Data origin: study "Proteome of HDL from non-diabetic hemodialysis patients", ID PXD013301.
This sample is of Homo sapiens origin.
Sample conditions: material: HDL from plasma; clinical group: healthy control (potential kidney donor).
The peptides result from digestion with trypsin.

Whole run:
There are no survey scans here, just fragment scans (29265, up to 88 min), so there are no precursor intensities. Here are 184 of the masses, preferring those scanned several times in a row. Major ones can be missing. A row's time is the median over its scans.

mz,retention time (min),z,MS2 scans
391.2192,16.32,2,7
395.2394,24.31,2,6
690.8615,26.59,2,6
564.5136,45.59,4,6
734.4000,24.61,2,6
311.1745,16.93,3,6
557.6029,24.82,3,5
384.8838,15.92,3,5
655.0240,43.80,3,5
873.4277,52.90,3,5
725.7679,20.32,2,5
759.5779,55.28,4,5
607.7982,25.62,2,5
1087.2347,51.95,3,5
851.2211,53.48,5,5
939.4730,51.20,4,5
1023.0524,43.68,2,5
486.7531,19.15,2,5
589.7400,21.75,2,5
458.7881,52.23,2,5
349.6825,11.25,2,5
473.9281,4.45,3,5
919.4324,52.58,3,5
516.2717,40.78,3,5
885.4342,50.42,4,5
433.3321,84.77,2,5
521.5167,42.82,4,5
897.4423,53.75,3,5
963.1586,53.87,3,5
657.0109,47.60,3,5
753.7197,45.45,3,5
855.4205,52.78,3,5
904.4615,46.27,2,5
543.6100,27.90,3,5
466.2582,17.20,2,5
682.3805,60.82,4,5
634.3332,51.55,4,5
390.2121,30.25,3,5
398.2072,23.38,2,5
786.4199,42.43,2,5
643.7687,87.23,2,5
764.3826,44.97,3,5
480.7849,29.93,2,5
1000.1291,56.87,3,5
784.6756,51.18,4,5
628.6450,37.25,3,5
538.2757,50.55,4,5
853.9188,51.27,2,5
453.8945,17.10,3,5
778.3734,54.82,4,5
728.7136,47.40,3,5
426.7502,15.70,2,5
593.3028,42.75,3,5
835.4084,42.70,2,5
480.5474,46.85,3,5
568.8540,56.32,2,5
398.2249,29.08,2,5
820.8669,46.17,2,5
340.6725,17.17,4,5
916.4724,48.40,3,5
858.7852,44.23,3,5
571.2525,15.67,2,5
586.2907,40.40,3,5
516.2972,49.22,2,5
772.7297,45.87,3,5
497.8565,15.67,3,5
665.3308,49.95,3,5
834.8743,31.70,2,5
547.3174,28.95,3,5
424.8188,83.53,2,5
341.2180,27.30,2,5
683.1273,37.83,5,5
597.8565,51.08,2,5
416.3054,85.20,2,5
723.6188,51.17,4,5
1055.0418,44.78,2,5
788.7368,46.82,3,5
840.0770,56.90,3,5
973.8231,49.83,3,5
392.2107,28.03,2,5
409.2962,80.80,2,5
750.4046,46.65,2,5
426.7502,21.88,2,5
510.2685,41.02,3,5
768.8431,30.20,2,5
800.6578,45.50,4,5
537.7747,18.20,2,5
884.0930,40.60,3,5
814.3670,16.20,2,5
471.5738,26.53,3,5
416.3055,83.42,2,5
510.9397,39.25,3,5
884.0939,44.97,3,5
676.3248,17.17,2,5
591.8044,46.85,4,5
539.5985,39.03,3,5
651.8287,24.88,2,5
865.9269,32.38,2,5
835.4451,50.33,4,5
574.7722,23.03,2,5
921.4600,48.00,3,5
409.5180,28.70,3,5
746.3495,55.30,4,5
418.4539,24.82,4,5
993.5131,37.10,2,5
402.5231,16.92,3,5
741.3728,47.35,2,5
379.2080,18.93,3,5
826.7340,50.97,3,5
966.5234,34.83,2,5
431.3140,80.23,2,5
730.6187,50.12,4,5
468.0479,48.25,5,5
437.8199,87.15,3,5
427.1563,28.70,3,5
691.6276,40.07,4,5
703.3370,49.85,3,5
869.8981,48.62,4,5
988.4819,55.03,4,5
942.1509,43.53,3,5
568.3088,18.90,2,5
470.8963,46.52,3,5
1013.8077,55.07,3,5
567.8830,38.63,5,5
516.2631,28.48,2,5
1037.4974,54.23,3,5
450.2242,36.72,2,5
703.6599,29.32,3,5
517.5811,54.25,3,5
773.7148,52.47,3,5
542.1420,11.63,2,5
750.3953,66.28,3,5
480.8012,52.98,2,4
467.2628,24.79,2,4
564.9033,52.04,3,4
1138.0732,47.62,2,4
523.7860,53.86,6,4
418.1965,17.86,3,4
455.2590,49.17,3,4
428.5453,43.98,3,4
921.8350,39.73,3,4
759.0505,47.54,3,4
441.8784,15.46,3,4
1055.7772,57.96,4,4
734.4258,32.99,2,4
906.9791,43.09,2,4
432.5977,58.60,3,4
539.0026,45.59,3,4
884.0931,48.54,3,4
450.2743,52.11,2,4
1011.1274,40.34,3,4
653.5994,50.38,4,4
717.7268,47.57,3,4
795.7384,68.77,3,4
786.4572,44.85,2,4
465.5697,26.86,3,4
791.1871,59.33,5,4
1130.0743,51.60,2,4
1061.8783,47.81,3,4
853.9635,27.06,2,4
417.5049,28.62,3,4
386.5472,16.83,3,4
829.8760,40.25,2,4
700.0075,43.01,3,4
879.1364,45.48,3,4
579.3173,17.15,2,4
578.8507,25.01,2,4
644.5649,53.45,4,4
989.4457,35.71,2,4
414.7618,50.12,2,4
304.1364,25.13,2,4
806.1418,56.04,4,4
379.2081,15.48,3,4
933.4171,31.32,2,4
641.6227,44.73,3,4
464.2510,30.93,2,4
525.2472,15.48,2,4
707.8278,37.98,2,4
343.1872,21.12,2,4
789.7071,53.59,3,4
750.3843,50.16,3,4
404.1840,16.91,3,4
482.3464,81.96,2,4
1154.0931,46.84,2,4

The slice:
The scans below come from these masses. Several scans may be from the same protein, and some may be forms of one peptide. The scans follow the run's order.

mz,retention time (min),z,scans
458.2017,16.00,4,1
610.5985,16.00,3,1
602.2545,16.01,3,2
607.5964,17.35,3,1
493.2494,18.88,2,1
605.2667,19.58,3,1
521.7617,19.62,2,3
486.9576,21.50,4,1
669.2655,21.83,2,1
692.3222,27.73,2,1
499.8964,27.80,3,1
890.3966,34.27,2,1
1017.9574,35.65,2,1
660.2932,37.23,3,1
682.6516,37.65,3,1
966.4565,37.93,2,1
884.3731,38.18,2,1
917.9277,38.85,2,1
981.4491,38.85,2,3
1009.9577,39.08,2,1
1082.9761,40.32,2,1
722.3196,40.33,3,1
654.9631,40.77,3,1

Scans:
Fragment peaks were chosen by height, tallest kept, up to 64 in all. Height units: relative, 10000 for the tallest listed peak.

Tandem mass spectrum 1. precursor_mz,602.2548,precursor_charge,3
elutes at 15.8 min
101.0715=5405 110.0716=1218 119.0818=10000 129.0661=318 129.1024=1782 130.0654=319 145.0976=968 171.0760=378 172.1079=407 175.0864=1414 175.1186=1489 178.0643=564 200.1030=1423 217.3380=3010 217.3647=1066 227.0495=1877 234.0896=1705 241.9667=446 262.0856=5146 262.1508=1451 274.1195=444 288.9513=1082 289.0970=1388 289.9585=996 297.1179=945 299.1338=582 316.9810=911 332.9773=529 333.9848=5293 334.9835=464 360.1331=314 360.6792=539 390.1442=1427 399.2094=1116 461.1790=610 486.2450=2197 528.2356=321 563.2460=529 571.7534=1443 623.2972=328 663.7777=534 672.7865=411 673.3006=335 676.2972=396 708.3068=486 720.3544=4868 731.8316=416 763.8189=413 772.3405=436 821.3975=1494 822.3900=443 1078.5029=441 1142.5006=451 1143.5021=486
Annotated peaks: immonium Q (101.0715); immonium H (110.0716); y1 (175.1186); a2 (234.0896); b2 (262.0856); y2 (262.1508); internal C[Carbamidomethyl]QA (360.1331); y6++ (360.6792); b3 (390.1442); y3 (399.2094); b4 (461.1790); y4 (486.2450); y9++ (528.2356); y10-NH3++ (563.2460); y10++ (571.7534); y5 (623.2972); y11-H2O++ (663.7777); y11++ (672.7865); y12++ (708.3068); y6 (720.3544); y13-NH3++ (763.8189); y13++ (772.3405); y7 (821.3975); y10-CH4SO (1078.5029); y10 (1142.5006); y10 isotope (1143.5021)
Proposed peptide: TC[Carbamidomethyl]QAW[Oxidation]SSM[Oxidation]TPHSHSR (prob. 90%)

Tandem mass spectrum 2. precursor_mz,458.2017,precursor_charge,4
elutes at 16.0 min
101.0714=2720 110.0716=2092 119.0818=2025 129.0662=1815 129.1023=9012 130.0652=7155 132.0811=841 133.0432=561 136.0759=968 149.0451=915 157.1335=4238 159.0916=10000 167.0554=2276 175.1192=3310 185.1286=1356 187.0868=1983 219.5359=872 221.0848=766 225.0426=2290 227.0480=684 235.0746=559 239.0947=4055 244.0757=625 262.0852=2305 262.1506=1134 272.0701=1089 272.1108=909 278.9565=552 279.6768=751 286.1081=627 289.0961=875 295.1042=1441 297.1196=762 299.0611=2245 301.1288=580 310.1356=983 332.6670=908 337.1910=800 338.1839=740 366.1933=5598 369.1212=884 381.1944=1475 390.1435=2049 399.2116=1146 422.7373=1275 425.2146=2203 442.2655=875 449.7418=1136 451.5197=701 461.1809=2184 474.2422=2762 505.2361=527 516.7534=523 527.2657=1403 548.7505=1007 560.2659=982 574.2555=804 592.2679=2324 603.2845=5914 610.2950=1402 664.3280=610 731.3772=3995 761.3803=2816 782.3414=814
Annotated peaks: immonium Q (101.0714); immonium H (110.0716); immonium C(cam) (133.0432); immonium W (159.0916); y1 (175.1192); b2-H2O (244.0757); b2 (262.0852); y2 (262.1506); y5++ (332.6670); y6++ (381.1944); b3 (390.1435); y3 (399.2116); b4 (461.1809); y8++ (505.2361); y9-CH4SO++ (516.7534); y4 (527.2657); y9++ (548.7505); y10-CH4SO++ (560.2659); y10++ (592.2679); y5 (664.3280); y6 (761.3803)
Proposed peptide: TC[Carbamidomethyl]QAWSSM[Oxidation]TPHQHSR (prob. 99%)

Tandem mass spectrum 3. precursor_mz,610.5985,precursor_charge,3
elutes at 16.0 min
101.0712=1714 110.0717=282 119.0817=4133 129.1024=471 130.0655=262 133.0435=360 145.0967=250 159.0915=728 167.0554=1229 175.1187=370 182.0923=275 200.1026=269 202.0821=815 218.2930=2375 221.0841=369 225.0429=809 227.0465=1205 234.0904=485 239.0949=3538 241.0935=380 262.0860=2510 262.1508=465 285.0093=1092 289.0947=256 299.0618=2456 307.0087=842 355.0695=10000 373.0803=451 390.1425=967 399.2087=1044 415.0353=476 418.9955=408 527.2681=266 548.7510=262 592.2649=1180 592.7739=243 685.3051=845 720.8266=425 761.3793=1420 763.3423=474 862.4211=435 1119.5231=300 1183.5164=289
Same neutral mass as scan 2, at another charge and at about the same time. Shared peaks include scan 2's b3, y1, y2, y3, y4, y6, y9++ and y10++.
Annotated peaks: immonium Q (101.0712); immonium H (110.0717); immonium C(cam) (133.0435); immonium W (159.0915); y1 (175.1187); a2 (234.0904); b2 (262.0860); y2 (262.1508); b3 (390.1425); y3 (399.2087); y4 (527.2681); y9++ (548.7510); y10++ (592.2649); y11++ (685.3051); y12++ (720.8266); y6 (761.3793); y7 (862.4211); y10-CH4SO (1119.5231); y10 (1183.5164)
Proposed peptide: TC[Carbamidomethyl]QAWSSM[Oxidation]TPHQHSR (prob. 99%)

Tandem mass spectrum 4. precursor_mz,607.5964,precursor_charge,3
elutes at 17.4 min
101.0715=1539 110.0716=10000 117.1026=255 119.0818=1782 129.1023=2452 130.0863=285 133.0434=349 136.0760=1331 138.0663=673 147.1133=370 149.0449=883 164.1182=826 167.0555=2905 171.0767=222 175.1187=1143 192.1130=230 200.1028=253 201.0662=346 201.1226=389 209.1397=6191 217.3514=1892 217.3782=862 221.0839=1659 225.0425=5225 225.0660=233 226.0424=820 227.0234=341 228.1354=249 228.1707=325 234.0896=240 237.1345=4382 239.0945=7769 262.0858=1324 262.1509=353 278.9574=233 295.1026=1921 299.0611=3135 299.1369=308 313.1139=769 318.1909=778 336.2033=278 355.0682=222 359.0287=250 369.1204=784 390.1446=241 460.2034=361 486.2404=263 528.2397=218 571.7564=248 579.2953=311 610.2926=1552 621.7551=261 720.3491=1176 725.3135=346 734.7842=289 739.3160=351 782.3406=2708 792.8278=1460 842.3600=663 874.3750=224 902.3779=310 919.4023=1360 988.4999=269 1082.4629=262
Annotated peaks: immonium Q (101.0715); immonium H (110.0716); immonium C(cam) (133.0434); immonium Y (136.0760); y1 (175.1187); a2 (209.1397); internal VQ (228.1354); b2 (237.1345); b3-H2O (318.1909); b3 (336.2033); y8++ (460.2034); y5 (610.2926); y10++ (621.7551); y6 (725.3135); y12-NH3++ (734.7842); b6 (739.3160); y7 (782.3406); y13++ (792.8278); y14++ (842.3600); b7 (902.3779); y8 (919.4023); y9 (1082.4629)
Proposed peptide: HVVQDC[Carbamidomethyl]YHGDGQSYR (prob. 99%)

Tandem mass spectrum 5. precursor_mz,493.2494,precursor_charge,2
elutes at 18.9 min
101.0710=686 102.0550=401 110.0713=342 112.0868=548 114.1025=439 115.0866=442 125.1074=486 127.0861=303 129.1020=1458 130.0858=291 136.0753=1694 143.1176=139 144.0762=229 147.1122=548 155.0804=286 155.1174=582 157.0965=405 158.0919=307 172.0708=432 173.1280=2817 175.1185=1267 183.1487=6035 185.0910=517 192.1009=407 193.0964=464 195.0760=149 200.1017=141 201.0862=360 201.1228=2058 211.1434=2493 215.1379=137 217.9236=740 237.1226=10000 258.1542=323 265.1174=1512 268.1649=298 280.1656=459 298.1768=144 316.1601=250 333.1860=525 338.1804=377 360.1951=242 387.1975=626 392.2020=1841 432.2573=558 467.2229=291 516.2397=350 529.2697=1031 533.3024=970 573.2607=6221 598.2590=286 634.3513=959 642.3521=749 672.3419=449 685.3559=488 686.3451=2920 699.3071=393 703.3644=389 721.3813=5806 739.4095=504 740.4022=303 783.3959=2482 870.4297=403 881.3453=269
Annotated peaks: immonium R-NH3 (112.0868); immonium Y (136.0753); y1-NH3 (158.0919); y1 (175.1185); a2 (237.1226); b2 (265.1174); y3-NH3 (316.1601); y3 (333.1860); y4 (432.2573); y5 (533.3024); y6 (634.3513); y7-H2O (703.3644); y7 (721.3813)
Proposed peptide: TYSTTVTGR (prob. 99%)

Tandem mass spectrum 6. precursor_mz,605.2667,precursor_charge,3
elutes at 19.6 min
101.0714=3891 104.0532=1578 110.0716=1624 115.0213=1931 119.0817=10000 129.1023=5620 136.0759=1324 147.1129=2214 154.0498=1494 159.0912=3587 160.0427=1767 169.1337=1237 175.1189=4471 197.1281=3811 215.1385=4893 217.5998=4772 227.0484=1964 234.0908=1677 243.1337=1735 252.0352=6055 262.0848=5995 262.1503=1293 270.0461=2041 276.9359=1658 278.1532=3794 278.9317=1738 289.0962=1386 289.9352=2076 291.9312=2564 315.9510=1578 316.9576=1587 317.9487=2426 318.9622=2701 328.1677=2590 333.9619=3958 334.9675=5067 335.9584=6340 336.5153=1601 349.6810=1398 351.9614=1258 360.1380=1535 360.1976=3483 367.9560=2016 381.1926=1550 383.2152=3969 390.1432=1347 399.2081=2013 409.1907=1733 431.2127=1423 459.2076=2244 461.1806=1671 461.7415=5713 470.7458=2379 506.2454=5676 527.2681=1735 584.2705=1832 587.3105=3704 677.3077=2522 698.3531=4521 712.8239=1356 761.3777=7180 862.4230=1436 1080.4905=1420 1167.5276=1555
Relative to scan 3, the neutral mass is about 16.00 Da lighter. Recurring here: scan 3's b2, b3, y1, y2, y3, y4, y6 and y7. Shifted by that mass, divided by the ion's charge: scan 3's y10 to 1167.5276, y10++ to 584.2705, y11++ to 677.3077, y12++ to 712.8239.
Annotated peaks: immonium Q (101.0714); immonium M (104.0532); immonium H (110.0716); immonium W (159.0912); y1 (175.1189); a2 (234.0908); b2 (262.0848); y2 (262.1503); y6++ (381.1926); b3 (390.1432); y3 (399.2081); b4 (461.1806); y4 (527.2681); y10++ (584.2705); y11++ (677.3077); y12++ (712.8239); y6 (761.3777); y7 (862.4230); y9 (1080.4905); y10 (1167.5276)
Proposed peptide: TC[Carbamidomethyl]QAWSSMTPHQHSR (prob. 99%)

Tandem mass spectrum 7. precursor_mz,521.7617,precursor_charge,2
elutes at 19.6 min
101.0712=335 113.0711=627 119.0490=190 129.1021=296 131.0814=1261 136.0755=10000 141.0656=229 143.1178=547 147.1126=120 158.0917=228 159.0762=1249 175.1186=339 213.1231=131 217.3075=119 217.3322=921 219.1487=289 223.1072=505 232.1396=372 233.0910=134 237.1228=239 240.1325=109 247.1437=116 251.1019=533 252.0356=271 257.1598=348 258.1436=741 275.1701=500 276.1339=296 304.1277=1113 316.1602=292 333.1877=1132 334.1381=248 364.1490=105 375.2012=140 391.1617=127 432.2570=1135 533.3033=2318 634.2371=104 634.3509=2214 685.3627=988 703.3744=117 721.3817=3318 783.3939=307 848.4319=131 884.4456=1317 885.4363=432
Relative to scan 5, the neutral mass is about 57.02 Da heavier. The peaks in common include that scan's y1, y3, y4, y5, y6 and y7.
Annotated peaks: a2 (131.0814); immonium Y (136.0755); b2-H2O (141.0656); y1-NH3 (158.0917); b2 (159.0762); y1 (175.1186); internal YS-CO (223.1072); y2 (232.1396); internal YS-H2O (233.0910); internal VTG-H2O (240.1325); internal YS (251.1019); internal VTG (258.1436); b3-H2O (304.1277); y3-NH3 (316.1602); y3 (333.1877); b4-H2O (391.1617); y4 (432.2570); y5 (533.3033); y6 (634.3509); y7-H2O (703.3744); y7 (721.3817); y8 (884.4456)
Proposed peptide: GTYSTTVTGR (prob. 99%)

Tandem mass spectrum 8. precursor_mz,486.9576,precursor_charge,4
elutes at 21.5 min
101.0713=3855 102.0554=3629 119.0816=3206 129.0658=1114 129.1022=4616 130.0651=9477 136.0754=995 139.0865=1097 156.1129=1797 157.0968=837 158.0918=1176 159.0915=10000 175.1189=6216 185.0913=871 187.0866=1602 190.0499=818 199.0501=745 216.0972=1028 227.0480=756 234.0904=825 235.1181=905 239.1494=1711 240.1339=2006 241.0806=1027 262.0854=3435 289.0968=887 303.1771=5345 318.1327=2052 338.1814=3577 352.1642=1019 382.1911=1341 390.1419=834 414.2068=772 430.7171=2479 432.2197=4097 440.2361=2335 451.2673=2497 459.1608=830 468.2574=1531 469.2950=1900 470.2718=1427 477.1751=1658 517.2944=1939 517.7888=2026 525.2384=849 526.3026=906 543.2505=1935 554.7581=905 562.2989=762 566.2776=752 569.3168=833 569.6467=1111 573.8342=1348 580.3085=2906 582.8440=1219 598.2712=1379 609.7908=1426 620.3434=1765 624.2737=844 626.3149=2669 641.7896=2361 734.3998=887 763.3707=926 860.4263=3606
Annotated peaks: immonium Q (101.0713); y1-NH3 (158.0918); immonium W (159.0915); y1 (175.1189); a2 (234.0904); b2 (262.0854); y2 (303.1771); y5++ (382.1911); b3 (390.1419); y6++ (430.7171); y3 (440.2361); b4-H2O (459.1608); b4 (477.1751); y8++ (554.7581); y9-CH4SO++ (566.2776); y9++ (598.2712); y10-CH4SO++ (609.7908); y4 (626.3149); y10++ (641.7896); y5 (763.3707); y6 (860.4263)
Proposed peptide: TC[Carbamidomethyl]QSWSSM[Oxidation]TPHWHQR (prob. 90%)

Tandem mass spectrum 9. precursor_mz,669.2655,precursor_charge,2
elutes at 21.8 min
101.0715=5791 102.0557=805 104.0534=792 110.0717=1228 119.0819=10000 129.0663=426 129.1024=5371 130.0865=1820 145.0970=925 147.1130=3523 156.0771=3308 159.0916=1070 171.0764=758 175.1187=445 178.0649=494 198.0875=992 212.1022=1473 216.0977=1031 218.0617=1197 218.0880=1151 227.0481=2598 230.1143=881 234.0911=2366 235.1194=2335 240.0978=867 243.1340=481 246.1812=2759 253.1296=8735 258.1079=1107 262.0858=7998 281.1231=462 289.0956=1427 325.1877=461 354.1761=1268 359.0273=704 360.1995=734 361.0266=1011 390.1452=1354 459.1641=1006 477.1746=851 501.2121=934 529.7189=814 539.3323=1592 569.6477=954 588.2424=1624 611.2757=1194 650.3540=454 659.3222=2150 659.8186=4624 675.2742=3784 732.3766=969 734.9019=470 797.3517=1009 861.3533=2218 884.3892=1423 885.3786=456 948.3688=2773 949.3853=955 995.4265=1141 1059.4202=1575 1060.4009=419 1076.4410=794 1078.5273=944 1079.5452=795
Against scan 8, the neutral mass is about 607.28 Da lighter. Shared peaks include scan 8's b2, b3 and b4.
Annotated peaks: immonium Q (101.0715); immonium M (104.0534); immonium H (110.0717); y1 (156.0771); immonium W (159.0916); a2 (234.0911); y2-H2O (235.1194); y2 (253.1296); b2 (262.0858); y3 (354.1761); b3 (390.1452); b4-H2O (459.1641); b4 (477.1746); y4 (501.2121); y9-H2O++ (529.7189); y5 (588.2424); y6-CH4SO (611.2757); y6 (675.2742); y7-CH4SO (797.3517); y7 (861.3533); y8-CH4SO (884.3892); y9-NH3 (1059.4202); y9 (1076.4410)
Proposed peptide: TC[Carbamidomethyl]QSWSSM[Oxidation]TPH (prob. 99%)

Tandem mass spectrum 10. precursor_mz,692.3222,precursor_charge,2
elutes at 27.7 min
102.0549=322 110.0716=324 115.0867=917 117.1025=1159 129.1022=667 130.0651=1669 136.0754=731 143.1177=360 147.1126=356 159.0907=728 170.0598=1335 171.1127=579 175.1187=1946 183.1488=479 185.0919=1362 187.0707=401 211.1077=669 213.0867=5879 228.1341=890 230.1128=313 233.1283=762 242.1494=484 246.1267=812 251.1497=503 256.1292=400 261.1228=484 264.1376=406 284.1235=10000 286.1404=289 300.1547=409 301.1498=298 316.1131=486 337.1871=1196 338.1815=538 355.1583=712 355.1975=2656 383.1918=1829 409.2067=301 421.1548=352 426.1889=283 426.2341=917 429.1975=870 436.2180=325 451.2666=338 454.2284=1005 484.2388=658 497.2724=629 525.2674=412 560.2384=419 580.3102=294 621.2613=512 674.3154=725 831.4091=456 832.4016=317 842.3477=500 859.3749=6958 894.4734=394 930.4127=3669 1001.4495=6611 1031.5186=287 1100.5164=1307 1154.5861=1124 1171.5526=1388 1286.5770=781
Annotated peaks: immonium Y (136.0754); internal AV-CO (143.1177); internal AV (171.1127); y1 (175.1187); a2 (185.0919); internal DA (187.0707); b2 (213.0867); internal PY-CO (233.1283); internal AVA (242.1494); a3 (256.1292); internal PY (261.1228); b3 (284.1235); internal DAV (286.1404); a4 (355.1975); b4 (383.1918); internal PYC[Carbamidomethyl] (421.1548); a5 (426.2341); b5-H2O (436.2180); b5 (454.2284); a6 (497.2724); b6 (525.2674); y6-NH3 (842.3477); y6 (859.3749); y7 (930.4127); y8 (1001.4495); y9 (1100.5164); y10 (1171.5526); y11 (1286.5770)
Proposed peptide: PDAVAAPYC[Carbamidomethyl]YTR (prob. 99%)

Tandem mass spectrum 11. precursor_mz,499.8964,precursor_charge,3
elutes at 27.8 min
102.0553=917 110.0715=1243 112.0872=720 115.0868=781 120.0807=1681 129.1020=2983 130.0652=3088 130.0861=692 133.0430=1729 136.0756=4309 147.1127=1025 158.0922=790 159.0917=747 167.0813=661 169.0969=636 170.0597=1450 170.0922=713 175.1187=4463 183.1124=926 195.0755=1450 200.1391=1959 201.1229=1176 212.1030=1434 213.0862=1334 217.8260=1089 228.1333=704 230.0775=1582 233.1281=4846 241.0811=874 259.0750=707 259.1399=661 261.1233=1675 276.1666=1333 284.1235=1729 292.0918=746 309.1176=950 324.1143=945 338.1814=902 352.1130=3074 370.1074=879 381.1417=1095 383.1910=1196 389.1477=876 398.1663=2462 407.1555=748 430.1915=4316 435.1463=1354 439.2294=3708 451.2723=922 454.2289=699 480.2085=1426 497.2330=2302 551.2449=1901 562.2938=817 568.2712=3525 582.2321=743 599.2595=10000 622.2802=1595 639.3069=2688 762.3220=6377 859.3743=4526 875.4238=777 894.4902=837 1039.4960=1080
Relative to scan 10, this peptide measures about 114.04 Da heavier. Shared peaks include scan 10's y1 and y6. Moved by the same mass: that scan's b3 to 398.1663 (b4 here), b4 to 497.2330 (b5 here), b5 to 568.2712 (b6 here), b6 to 639.3069 (b7 here).
Annotated peaks: immonium R-NH3 (112.0872); immonium C(cam) (133.0430); immonium Y (136.0756); y1-NH3 (158.0922); internal AP (169.0969); y1 (175.1187); b2-NH3 (195.0755); b2 (212.1030); internal PD (213.0862); internal PY-CO (233.1281); y2-NH3 (259.1399); internal PY (261.1233); y2 (276.1666); internal PDA (284.1235); b3-H2O (309.1176); b4-NH3 (381.1417); internal PDAV (383.1910); b4 (398.1663); y6++ (430.1915); y3 (439.2294); internal PDAVA (454.2289); b5-NH3 (480.2085); b5 (497.2330); b6-NH3 (551.2449); b6 (568.2712); y4-NH3 (582.2321); y4 (599.2595); b7-NH3 (622.2802); b7 (639.3069); y5 (762.3220); y6 (859.3743)
Proposed peptide: NPDAVAAPYC[Carbamidomethyl]YTR (prob. 99%)

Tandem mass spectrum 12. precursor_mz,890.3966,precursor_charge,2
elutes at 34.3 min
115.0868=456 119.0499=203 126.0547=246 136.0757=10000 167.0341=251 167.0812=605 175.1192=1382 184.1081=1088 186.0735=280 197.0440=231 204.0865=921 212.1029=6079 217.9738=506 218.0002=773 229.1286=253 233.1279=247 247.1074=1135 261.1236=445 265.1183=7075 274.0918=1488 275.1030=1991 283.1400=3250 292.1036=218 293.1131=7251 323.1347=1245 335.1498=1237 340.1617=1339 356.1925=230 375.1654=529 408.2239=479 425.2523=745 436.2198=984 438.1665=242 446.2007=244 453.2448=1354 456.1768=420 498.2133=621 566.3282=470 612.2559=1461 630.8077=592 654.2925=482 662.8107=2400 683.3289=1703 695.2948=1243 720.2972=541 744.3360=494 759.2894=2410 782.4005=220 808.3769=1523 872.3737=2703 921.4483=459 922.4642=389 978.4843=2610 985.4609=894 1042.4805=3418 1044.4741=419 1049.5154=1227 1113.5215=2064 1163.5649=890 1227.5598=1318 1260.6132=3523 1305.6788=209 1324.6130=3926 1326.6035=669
Annotated peaks: immonium Y (136.0757); y1 (175.1192); internal PN-CO (184.1081); internal PN (212.1029); internal YP-CO (233.1279); internal YP (261.1236); a2 (265.1183); b2-H2O (275.1030); internal PNA (283.1400); b2 (293.1131); y2 (335.1498); internal PNAG (340.1617); internal NAGL (356.1925); internal YPN (375.1654); b3-H2O (438.1665); internal YPNA (446.2007); internal PNAGL (453.2448); b3 (456.1768); y3 (498.2133); internal PNAGLI (566.3282); y4 (612.2559); y11-CH4SO++ (630.8077); y11-NH3++ (654.2925); y11++ (662.8107); y5-CH4SO (695.2948); b6-H2O (720.2972); y12++ (744.3360); y5 (759.2894); y6-CH4SO (808.3769); y6 (872.3737); y8-CH4SO (978.4843); y7 (985.4609); y8 (1042.4805); y9-CH4SO (1049.5154); y9 (1113.5215); y10-CH4SO (1163.5649); y10 (1227.5598); y11-CH4SO (1260.6132); y11 (1324.6130)
Proposed peptide: EYYPNAGLIM[Oxidation]NYC[Carbamidomethyl]R (prob. 99%)

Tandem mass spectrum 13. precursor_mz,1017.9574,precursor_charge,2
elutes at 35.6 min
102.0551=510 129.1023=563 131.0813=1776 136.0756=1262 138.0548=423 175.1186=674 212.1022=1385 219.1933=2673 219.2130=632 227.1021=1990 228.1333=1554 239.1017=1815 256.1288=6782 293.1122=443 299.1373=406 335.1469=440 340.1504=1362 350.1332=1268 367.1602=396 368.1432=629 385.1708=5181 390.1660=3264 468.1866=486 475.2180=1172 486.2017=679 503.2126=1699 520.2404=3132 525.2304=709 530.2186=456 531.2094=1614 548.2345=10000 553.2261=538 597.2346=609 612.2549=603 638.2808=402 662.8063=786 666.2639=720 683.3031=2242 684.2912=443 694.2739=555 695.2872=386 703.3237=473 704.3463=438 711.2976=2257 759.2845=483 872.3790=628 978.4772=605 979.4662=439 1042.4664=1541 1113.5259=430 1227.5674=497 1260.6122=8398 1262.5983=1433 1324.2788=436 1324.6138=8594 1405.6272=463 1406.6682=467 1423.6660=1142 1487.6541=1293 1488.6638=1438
Against scan 12, the neutral mass is about 255.12 Da heavier. Recurring here: that scan's y4, y5, y6, y8, y9, y10, y11 and y11++. Shifted by that mass: that scan's b2 to 548.2345 (b4 here), b3 to 711.2976 (b5 here).
Annotated peaks: immonium E (102.0551); a1 (131.0813); immonium Y (136.0756); y1 (175.1186); internal PN (212.1022); internal PE (227.1021); a2 (228.1333); b2 (256.1288); internal EY (293.1122); y2 (335.1469); b3-H2O (367.1602); b3 (385.1708); internal PEY (390.1660); a4 (520.2404); b4-H2O (530.2186); b4 (548.2345); internal PEYY (553.2261); y4 (612.2549); y11++ (662.8063); a5 (683.3031); y5-CH4SO (695.2872); b5 (711.2976); y5 (759.2845); y6 (872.3790); y8-CH4SO (978.4772); y8 (1042.4664); y9 (1113.5259); y10 (1227.5674); y11-CH4SO (1260.6122); y11 (1324.6138); b12-H2O (1405.6272); b12 (1423.6660); y12 (1487.6541); y12 isotope (1488.6638)
Proposed peptide: [Carbamidomethyl]-TPEYYPNAGLIM[Oxidation]NYC[Carbamidomethyl]R (prob. 55%); or none of these (prob. 45%)

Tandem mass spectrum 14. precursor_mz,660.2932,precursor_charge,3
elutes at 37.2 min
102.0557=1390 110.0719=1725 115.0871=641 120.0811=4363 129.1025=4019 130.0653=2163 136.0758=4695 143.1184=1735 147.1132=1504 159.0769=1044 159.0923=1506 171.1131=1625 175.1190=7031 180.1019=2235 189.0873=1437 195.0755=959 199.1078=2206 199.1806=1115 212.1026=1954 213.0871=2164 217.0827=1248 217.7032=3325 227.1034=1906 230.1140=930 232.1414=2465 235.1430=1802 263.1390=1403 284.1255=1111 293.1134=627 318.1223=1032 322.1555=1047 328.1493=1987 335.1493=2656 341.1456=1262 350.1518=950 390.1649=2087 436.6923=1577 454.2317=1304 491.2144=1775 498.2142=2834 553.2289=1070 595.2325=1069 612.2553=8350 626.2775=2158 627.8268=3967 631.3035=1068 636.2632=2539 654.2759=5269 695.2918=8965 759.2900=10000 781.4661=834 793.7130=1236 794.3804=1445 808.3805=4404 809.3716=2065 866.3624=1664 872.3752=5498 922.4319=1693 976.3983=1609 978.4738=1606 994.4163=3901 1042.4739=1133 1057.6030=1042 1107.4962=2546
Against scan 12, the neutral mass is about 199.08 Da heavier. The peaks in common include scan 12's y1, y2, y3, y4, y5, y6 and y8.
Annotated peaks: immonium E (102.0557); immonium Y (136.0758); a2 (171.1131); y1 (175.1190); b2 (199.1078); internal PN[Deamidated] (213.0871); internal PE (227.1034); internal PN[Deamidated]A (284.1255); internal EY (293.1134); y2-NH3 (318.1223); b3 (328.1493); y2 (335.1493); internal PN[Deamidated]AG (341.1456); internal PEY (390.1649); y6++ (436.6923); internal PN[Deamidated]AGL (454.2317); b4 (491.2144); y3 (498.2142); internal PEYY (553.2289); y4-NH3 (595.2325); y4 (612.2553); a5 (626.2775); b5-H2O (636.2632); b5 (654.2759); y5-CH4SO (695.2918); y5 (759.2900); y6-CH4SO (808.3805); b7 (866.3624); y6 (872.3752); b9-H2O (976.3983); b9 (994.4163); y8 (1042.4739); b10 (1107.4962)
Proposed peptide: TPEYYPN[Deamidated]AGLIM[Oxidation]NYC[Carbamidomethyl]R (prob. 95%)

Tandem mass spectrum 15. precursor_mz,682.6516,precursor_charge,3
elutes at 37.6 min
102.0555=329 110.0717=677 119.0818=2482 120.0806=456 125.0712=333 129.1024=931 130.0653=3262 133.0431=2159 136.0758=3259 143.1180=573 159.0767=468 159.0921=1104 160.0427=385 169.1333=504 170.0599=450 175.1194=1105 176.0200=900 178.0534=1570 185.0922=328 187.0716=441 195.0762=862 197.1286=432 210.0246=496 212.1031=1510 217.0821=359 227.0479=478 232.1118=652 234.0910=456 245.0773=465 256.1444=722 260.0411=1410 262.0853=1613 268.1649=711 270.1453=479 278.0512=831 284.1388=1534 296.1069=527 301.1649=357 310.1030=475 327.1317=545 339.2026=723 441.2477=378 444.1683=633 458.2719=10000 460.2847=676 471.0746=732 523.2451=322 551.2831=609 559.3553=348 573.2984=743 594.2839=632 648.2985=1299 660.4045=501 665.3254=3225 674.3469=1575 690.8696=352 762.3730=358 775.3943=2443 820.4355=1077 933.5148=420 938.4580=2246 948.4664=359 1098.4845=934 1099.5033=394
Annotated peaks: immonium C(cam) (133.0431); immonium Y (136.0758); immonium W (159.0921); internal PV-CO (169.1333); y1 (175.1194); internal PS (185.0922); b2-NH3 (195.0762); internal PV (197.1286); b2 (212.1031); internal TD (217.0821); internal PW-CO (256.1444); internal PVA (268.1649); internal PW (284.1388); b3-NH3 (310.1030); b3 (327.1317); internal PVAA (339.2026); y4-NH3 (441.2477); internal PWC[Carbamidomethyl] (444.1683); y4 (458.2719); b5 (523.2451); internal PDPVAA (551.2831); y5 (573.2984); b6 (594.2839); b7-NH3 (648.2985); b7 (665.3254); y6 (674.3469); b8 (762.3730); y7 (775.3943); y8 (938.4580); b9 (948.4664); y9 (1098.4845)
Proposed peptide: NPDPVAAPWC[Carbamidomethyl]YTTDPSVR (prob. 99%)
Further peaks fit a co-eluting peptide: TC[Carbamidomethyl]VADESAENC[Carbamidomethyl]DKSLHTLFGDKLC[Carbamidomethyl]TVATLR/5 at m/z 683.13, with b2 (262.0853); y4 (460.2847); y5 (559.3553); y6 (660.4045); y7 (820.4355); y8 (933.5148)

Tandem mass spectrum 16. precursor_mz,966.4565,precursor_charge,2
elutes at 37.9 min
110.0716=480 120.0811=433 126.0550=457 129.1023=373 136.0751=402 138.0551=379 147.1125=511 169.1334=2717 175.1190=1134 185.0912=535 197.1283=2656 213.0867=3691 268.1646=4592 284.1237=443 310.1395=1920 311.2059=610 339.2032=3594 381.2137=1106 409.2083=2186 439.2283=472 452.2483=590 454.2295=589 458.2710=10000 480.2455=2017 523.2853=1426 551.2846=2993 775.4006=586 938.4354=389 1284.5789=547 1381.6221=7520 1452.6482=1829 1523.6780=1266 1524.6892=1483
Against scan 15, this peptide measures about 114.03 Da lighter. Shared peaks include scan 15's y1, y4 and y7. Moved by the same mass: that scan's b5 to 409.2083 (b4 here), b6 to 480.2455 (b5 here), b7 to 551.2846 (b6 here).
Annotated peaks: immonium Y (136.0751); internal PV-CO (169.1334); y1 (175.1190); a2 (185.0912); internal PV (197.1283); b2 (213.0867); internal PVA (268.1646); b3 (310.1395); internal PVAA (339.2032); a4 (381.2137); b4 (409.2083); a5 (452.2483); y4 (458.2710); b5 (480.2455); a6 (523.2853); b6 (551.2846); y7 (775.4006); y10 (1284.5789); y11 (1381.6221); y12 (1452.6482); y13 (1523.6780); y13 isotope (1524.6892)
Proposed peptide: PDPVAAPWC[Carbamidomethyl]YTTDPSVR (prob. 99%)

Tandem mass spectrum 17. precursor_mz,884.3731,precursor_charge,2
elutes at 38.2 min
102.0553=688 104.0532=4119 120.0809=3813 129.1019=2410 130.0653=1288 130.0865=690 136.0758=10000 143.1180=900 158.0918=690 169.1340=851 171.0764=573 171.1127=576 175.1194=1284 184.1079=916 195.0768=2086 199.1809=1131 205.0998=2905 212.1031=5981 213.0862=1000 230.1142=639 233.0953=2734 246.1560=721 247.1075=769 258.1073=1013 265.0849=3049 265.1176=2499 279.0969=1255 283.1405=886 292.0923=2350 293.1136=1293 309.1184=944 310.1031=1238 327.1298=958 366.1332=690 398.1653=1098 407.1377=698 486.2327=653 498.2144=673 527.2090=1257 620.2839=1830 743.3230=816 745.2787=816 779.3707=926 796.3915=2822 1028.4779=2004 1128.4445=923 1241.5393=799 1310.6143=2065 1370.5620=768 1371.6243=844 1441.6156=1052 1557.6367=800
Annotated peaks: immonium E (102.0553); immonium M (104.0532); immonium Y (136.0758); a2 (184.1079); b2-NH3 (195.0768); internal TM-CO (205.0998); b2 (212.1031); internal PD (213.0862); internal TM (233.0953); internal YT-H2O (247.1075); y2 (265.0849); internal YT (265.1176); b3-H2O (309.1184); b3-NH3 (310.1031); b3 (327.1298); y3 (366.1332); b4 (398.1653); b5 (527.2090); b10++ (620.2839); b12-H2O++ (743.3230); b7-NH3 (779.3707); b7 (796.3915); y8 (1128.4445); y9 (1241.5393); y10 (1370.5620); y11 (1441.6156)
Proposed peptide: NPDAEIRPWC[Carbamidomethyl]YTMD (prob. 99%)

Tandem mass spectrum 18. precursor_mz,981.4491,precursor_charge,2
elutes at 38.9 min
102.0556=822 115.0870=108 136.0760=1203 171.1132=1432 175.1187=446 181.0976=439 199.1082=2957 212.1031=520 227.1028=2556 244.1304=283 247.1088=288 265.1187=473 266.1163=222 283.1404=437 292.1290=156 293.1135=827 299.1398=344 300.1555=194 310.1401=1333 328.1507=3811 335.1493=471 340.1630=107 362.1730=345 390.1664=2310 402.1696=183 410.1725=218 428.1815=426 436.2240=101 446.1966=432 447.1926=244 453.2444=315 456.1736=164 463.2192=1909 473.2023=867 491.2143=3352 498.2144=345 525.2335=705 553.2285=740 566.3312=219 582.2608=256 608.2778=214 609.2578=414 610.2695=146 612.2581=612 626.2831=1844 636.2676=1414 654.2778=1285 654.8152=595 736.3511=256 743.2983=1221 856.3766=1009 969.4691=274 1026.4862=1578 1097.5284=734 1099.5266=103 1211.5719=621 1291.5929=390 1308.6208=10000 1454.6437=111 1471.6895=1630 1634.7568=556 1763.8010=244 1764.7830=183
Compared with scan 14, this peptide measures about 16.97 Da lighter. Shared peaks include scan 14's b2, b3, b4, b5, y1, y2, y3 and y4.
Annotated peaks: immonium E (102.0556); immonium Y (136.0760); a2 (171.1132); y1 (175.1187); b2-H2O (181.0976); b2 (199.1082); internal PN (212.1031); internal PE (227.1028); internal EY-CO (265.1187); internal PNA (283.1404); internal EY (293.1135); a3 (300.1555); b3-H2O (310.1401); b3 (328.1507); y2 (335.1493); internal PNAG (340.1630); internal PEY (390.1664); internal PNAGL (453.2444); a4 (463.2192); b4-H2O (473.2023); b4 (491.2143); y3 (498.2144); internal PEYY (553.2285); internal PNAGLI (566.3312); y4 (612.2581); a5 (626.2831); b5-H2O (636.2676); b5 (654.2778); y11++ (654.8152); y12++ (736.3511); y5 (743.2983); y6 (856.3766); y7 (969.4691); y8 (1026.4862); y9 (1097.5284); y10 (1211.5719); y11-NH3 (1291.5929); y11 (1308.6208); y12-NH3 (1454.6437); y12 (1471.6895); y13 (1634.7568); y14 (1763.8010)
Proposed peptide: TPEYYPNAGLIMNYC[Carbamidomethyl]R (prob. 99%)

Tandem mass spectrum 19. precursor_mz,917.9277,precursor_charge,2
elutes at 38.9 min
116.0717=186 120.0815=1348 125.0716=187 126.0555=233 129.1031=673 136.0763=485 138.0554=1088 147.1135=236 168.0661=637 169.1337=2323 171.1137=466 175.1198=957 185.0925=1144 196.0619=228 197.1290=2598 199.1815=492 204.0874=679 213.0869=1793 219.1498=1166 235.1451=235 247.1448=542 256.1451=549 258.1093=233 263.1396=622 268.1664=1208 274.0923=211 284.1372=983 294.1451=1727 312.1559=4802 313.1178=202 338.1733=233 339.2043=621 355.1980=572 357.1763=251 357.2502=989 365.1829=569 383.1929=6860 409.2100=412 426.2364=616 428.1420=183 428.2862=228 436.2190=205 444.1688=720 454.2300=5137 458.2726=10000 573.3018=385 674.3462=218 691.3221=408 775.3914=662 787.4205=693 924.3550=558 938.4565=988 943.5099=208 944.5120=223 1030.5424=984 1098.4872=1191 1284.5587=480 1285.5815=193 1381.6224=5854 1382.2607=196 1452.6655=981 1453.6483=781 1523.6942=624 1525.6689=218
Compared with scan 16, the neutral mass is about 97.06 Da lighter. The peaks in common include that scan's y1, y4, y7, y10, y11, y12 and y13. Moved by the same mass: that scan's b3 to 213.0869 (b2 here), b4 to 312.1559 (b3 here), b5 to 383.1929 (b4 here), b6 to 454.2300 (b5 here).
Annotated peaks: immonium Y (136.0763); internal PV-CO (169.1337); internal VA (171.1137); y1 (175.1198); a2 (185.0925); internal PV (197.1290); b2 (213.0869); internal PW-CO (256.1451); internal PVA (268.1664); internal PW (284.1372); b3-H2O (294.1451); b3 (312.1559); internal PVAA (339.2043); a4 (355.1980); b4-H2O (365.1829); b4 (383.1929); a5 (426.2364); b5-H2O (436.2190); internal PWC[Carbamidomethyl] (444.1688); b5 (454.2300); y4 (458.2726); y5 (573.3018); y6 (674.3462); y11++ (691.3221); y7 (775.3914); y8 (938.4565); y9 (1098.4872); y10 (1284.5587); y11 (1381.6224); y12 (1452.6655); y13 (1523.6942)
Proposed peptide: DPVAAPWC[Carbamidomethyl]YTTDPSVR (prob. 99%)

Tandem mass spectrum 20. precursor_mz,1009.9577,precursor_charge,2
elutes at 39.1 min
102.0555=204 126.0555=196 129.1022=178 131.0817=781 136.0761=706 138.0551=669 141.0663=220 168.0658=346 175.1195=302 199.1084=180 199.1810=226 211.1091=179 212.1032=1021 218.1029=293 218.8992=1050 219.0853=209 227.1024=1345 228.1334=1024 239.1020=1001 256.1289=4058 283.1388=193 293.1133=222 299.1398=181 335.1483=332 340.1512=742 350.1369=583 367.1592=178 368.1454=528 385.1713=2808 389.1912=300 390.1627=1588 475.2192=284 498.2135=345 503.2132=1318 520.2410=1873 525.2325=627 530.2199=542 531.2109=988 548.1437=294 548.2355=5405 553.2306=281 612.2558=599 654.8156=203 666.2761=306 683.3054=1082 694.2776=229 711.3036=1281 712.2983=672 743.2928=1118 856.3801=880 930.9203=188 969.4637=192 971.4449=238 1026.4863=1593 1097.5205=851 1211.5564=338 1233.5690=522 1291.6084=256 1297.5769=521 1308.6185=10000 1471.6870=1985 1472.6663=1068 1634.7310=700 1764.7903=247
Compared with scan 18, the neutral mass is about 57.02 Da heavier. Recurring here: scan 18's y7, y8, y9, y10, y11, y11++, y12 and y13. Moved by the same mass: that scan's b2 to 256.1289, b3 to 385.1713, b4 to 548.2355, b5 to 711.3036.
Annotated peaks: immonium E (102.0555); a1 (131.0817); immonium Y (136.0761); y1 (175.1195); internal PE-CO (199.1084); internal PN (212.1032); internal PE (227.1024); a2 (228.1334); b2 (256.1289); internal PNA (283.1388); internal EY (293.1133); y2 (335.1483); b3-H2O (367.1592); b3 (385.1713); internal PEY (390.1627); y3 (498.2135); a4 (520.2410); b4-H2O (530.2199); b4 (548.2355); internal PEYY (553.2306); y4 (612.2558); y11++ (654.8156); a5 (683.3054); b5 (711.3036); y5 (743.2928); y6 (856.3801); y15++ (930.9203); y7 (969.4637); y8 (1026.4863); y9 (1097.5205); y10 (1211.5564); y11 (1308.6185); y12 (1471.6870); y13 (1634.7310)
Proposed peptide: [Carbamidomethyl]-TPEYYPNAGLIMNYC[Carbamidomethyl]R (prob. 70%); or none of these (prob. 30%)

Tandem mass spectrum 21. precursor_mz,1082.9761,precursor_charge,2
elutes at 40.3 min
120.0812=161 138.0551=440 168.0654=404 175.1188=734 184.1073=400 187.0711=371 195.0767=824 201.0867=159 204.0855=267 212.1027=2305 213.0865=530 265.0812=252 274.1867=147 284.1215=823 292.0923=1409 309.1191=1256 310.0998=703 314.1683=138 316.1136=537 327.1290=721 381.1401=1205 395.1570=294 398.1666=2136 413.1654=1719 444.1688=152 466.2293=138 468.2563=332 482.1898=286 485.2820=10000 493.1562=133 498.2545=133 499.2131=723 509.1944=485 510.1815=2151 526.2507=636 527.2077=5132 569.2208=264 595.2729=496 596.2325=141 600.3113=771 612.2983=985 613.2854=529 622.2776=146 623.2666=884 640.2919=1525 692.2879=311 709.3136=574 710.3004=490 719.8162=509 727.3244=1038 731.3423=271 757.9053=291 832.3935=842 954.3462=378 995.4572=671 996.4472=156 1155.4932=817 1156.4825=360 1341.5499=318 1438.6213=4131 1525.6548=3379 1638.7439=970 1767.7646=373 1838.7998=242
Annotated peaks: y1 (175.1188); a2 (184.1073); internal DA (187.0711); b2-NH3 (195.0767); internal AE (201.0867); b2 (212.1027); internal PD (213.0865); y2 (274.1867); internal PDA (284.1215); b3-H2O (309.1191); b3-NH3 (310.0998); internal AEI (314.1683); internal DAE (316.1136); b3 (327.1290); b4-NH3 (381.1401); b4 (398.1666); internal PDAE (413.1654); internal PWC[Carbamidomethyl] (444.1688); y4-NH3 (468.2563); y4 (485.2820); a5 (499.2131); b5-H2O (509.1944); b5-NH3 (510.1815); internal PDAEI (526.2507); b5 (527.2077); y5 (600.3113); a6 (612.2983); internal PDAEIS (613.2854); b6-H2O (622.2776); b6-NH3 (623.2666); b6 (640.2919); b7-H2O (709.3136); b7-NH3 (710.3004); y11++ (719.8162); b7 (727.3244); y6 (731.3423); y7 (832.3935); y8 (995.4572); y9 (1155.4932); y11 (1438.6213); y12 (1525.6548); y13 (1638.7439); y14 (1767.7646); y15 (1838.7998)
Proposed peptide: NPDAEISPWC[Carbamidomethyl]YTMDPNVR (prob. 99%)

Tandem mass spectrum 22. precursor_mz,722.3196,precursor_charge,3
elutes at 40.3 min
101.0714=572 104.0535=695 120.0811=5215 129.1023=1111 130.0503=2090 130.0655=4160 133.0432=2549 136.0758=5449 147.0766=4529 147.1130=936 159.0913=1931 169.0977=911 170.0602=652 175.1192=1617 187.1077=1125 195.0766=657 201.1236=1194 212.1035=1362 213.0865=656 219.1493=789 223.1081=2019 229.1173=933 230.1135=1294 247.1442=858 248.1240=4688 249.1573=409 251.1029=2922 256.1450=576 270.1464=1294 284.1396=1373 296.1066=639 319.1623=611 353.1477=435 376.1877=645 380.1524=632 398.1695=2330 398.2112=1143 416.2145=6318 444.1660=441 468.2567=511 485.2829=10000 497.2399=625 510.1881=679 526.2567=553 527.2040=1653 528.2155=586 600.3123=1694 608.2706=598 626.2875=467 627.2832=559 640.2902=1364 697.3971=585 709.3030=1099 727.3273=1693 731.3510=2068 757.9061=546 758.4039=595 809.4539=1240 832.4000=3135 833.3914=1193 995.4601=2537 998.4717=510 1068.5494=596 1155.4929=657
Same neutral mass as scan 21, at another charge and at about the same time. The peaks in common include that scan's b7, y1, y4, y5, y6, y7, y8 and y9.
Annotated peaks: immonium M (104.0535); immonium C(cam) (133.0432); immonium Y (136.0758); immonium W (159.0913); y1 (175.1192); b2-NH3 (195.0766); internal IS (201.1236); b2 (212.1035); internal PD (213.0865); internal PW-CO (256.1450); internal PW (284.1396); b4-H2O (380.1524); b4 (398.1695); y4-NH3 (468.2567); y4 (485.2829); b5-NH3 (510.1881); y5 (600.3123); b6 (640.2902); b7 (727.3273); y6 (731.3510); y7 (832.4000); y8 (995.4601); y9 (1155.4929)
Proposed peptide: NPDAEISPWC[Carbamidomethyl]YTMDPNVR (prob. 99%)

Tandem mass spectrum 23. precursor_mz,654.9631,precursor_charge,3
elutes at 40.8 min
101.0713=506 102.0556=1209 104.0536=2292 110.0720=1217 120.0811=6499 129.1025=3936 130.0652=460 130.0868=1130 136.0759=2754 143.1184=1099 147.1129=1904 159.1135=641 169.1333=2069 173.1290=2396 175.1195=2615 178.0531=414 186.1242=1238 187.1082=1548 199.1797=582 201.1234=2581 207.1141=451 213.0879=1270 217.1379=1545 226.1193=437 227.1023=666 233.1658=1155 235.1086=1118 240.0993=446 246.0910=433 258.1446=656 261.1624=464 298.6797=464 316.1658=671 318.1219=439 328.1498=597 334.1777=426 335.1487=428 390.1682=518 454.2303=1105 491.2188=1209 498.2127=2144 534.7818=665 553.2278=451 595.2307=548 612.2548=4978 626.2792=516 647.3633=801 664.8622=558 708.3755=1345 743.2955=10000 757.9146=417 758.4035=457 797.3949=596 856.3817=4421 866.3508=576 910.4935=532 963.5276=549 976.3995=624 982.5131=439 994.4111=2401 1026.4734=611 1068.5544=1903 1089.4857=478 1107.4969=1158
Relative to scan 18, this peptide measures about 0.98 Da heavier. Shared peaks include scan 18's b4, y1, y2, y3, y4, y5, y6 and y8.
Annotated peaks: immonium E (102.0556); immonium M (104.0536); immonium Y (136.0759); y1 (175.1195); internal PN[Deamidated] (213.0879); internal PE (227.1023); internal MN (246.0910); y2-NH3 (318.1219); b3 (328.1498); y2 (335.1487); internal PEY (390.1682); internal PN[Deamidated]AGL (454.2303); b4 (491.2188); y3 (498.2127); internal PEYY (553.2278); y4-NH3 (595.2307); y4 (612.2548); y5 (743.2955); y6 (856.3817); b7 (866.3508); b9-H2O (976.3995); b9 (994.4111); y8 (1026.4734); b10-H2O (1089.4857); b10 (1107.4969)
Proposed peptide: TPEYYPN[Deamidated]AGLIMNYC[Carbamidomethyl]R (prob. 95%)

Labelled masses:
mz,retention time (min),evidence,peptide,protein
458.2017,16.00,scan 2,TC[Carbamidomethyl]QAWSSM[Oxidation]TPHQHSR,LPA (or a close relative)
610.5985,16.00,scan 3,TC[Carbamidomethyl]QAWSSM[Oxidation]TPHQHSR,LPA (or a close relative)
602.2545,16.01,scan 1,TC[Carbamidomethyl]QAW[Oxidation]SSM[Oxidation]TPHSHSR,LPA
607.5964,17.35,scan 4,HVVQDC[Carbamidomethyl]YHGDGQSYR,LPA
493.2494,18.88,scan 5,TYSTTVTGR,LPA
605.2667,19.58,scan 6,TC[Carbamidomethyl]QAWSSMTPHQHSR,LPA (or a close relative)
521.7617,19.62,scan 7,GTYSTTVTGR,LPA
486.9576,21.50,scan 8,TC[Carbamidomethyl]QSWSSM[Oxidation]TPHWHQR,LPA
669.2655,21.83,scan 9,TC[Carbamidomethyl]QSWSSM[Oxidation]TPH,LPA
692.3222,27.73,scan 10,PDAVAAPYC[Carbamidomethyl]YTR,LPA
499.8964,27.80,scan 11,NPDAVAAPYC[Carbamidomethyl]YTR,LPA
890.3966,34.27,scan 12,EYYPNAGLIM[Oxidation]NYC[Carbamidomethyl]R,LPA
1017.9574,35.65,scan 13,[Carbamidomethyl]-TPEYYPNAGLIM[Oxidation]NYC[Carbamidomethyl]R (uncertain),"LPA, if the peptide is right"
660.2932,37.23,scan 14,TPEYYPN[Deamidated]AGLIM[Oxidation]NYC[Carbamidomethyl]R,LPA
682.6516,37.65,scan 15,NPDPVAAPWC[Carbamidomethyl]YTTDPSVR,LPA
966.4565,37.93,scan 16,PDPVAAPWC[Carbamidomethyl]YTTDPSVR,LPA
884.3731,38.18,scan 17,NPDAEIRPWC[Carbamidomethyl]YTMD,LPA
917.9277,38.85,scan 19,DPVAAPWC[Carbamidomethyl]YTTDPSVR,LPA
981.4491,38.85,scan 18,TPEYYPNAGLIMNYC[Carbamidomethyl]R,LPA
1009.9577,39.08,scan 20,[Carbamidomethyl]-TPEYYPNAGLIMNYC[Carbamidomethyl]R (uncertain),"LPA, if the peptide is right"
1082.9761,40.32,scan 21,NPDAEISPWC[Carbamidomethyl]YTMDPNVR,LPA
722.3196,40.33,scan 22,NPDAEISPWC[Carbamidomethyl]YTMDPNVR,LPA
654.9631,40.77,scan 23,TPEYYPN[Deamidated]AGLIMNYC[Carbamidomethyl]R,LPA

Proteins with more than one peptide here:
- Scans 1, 2, 3, 4, 5, 6, 7, 8, 9, 10, 11, 12, 14, 15, 16, 17, 18, 19, 21, 22 and 23: 16 peptides of Apolipoprotein(a) (LPA, P08519). These scans cover residues 23-47, 79-91, 162-192, 991-1008, 1074-1088, 1105-1118, 1188-1202 and 1219-1236 of its 2040 residues. 1 of the peptides could also come from a close relative. Scans 13 and 20 may belong here too.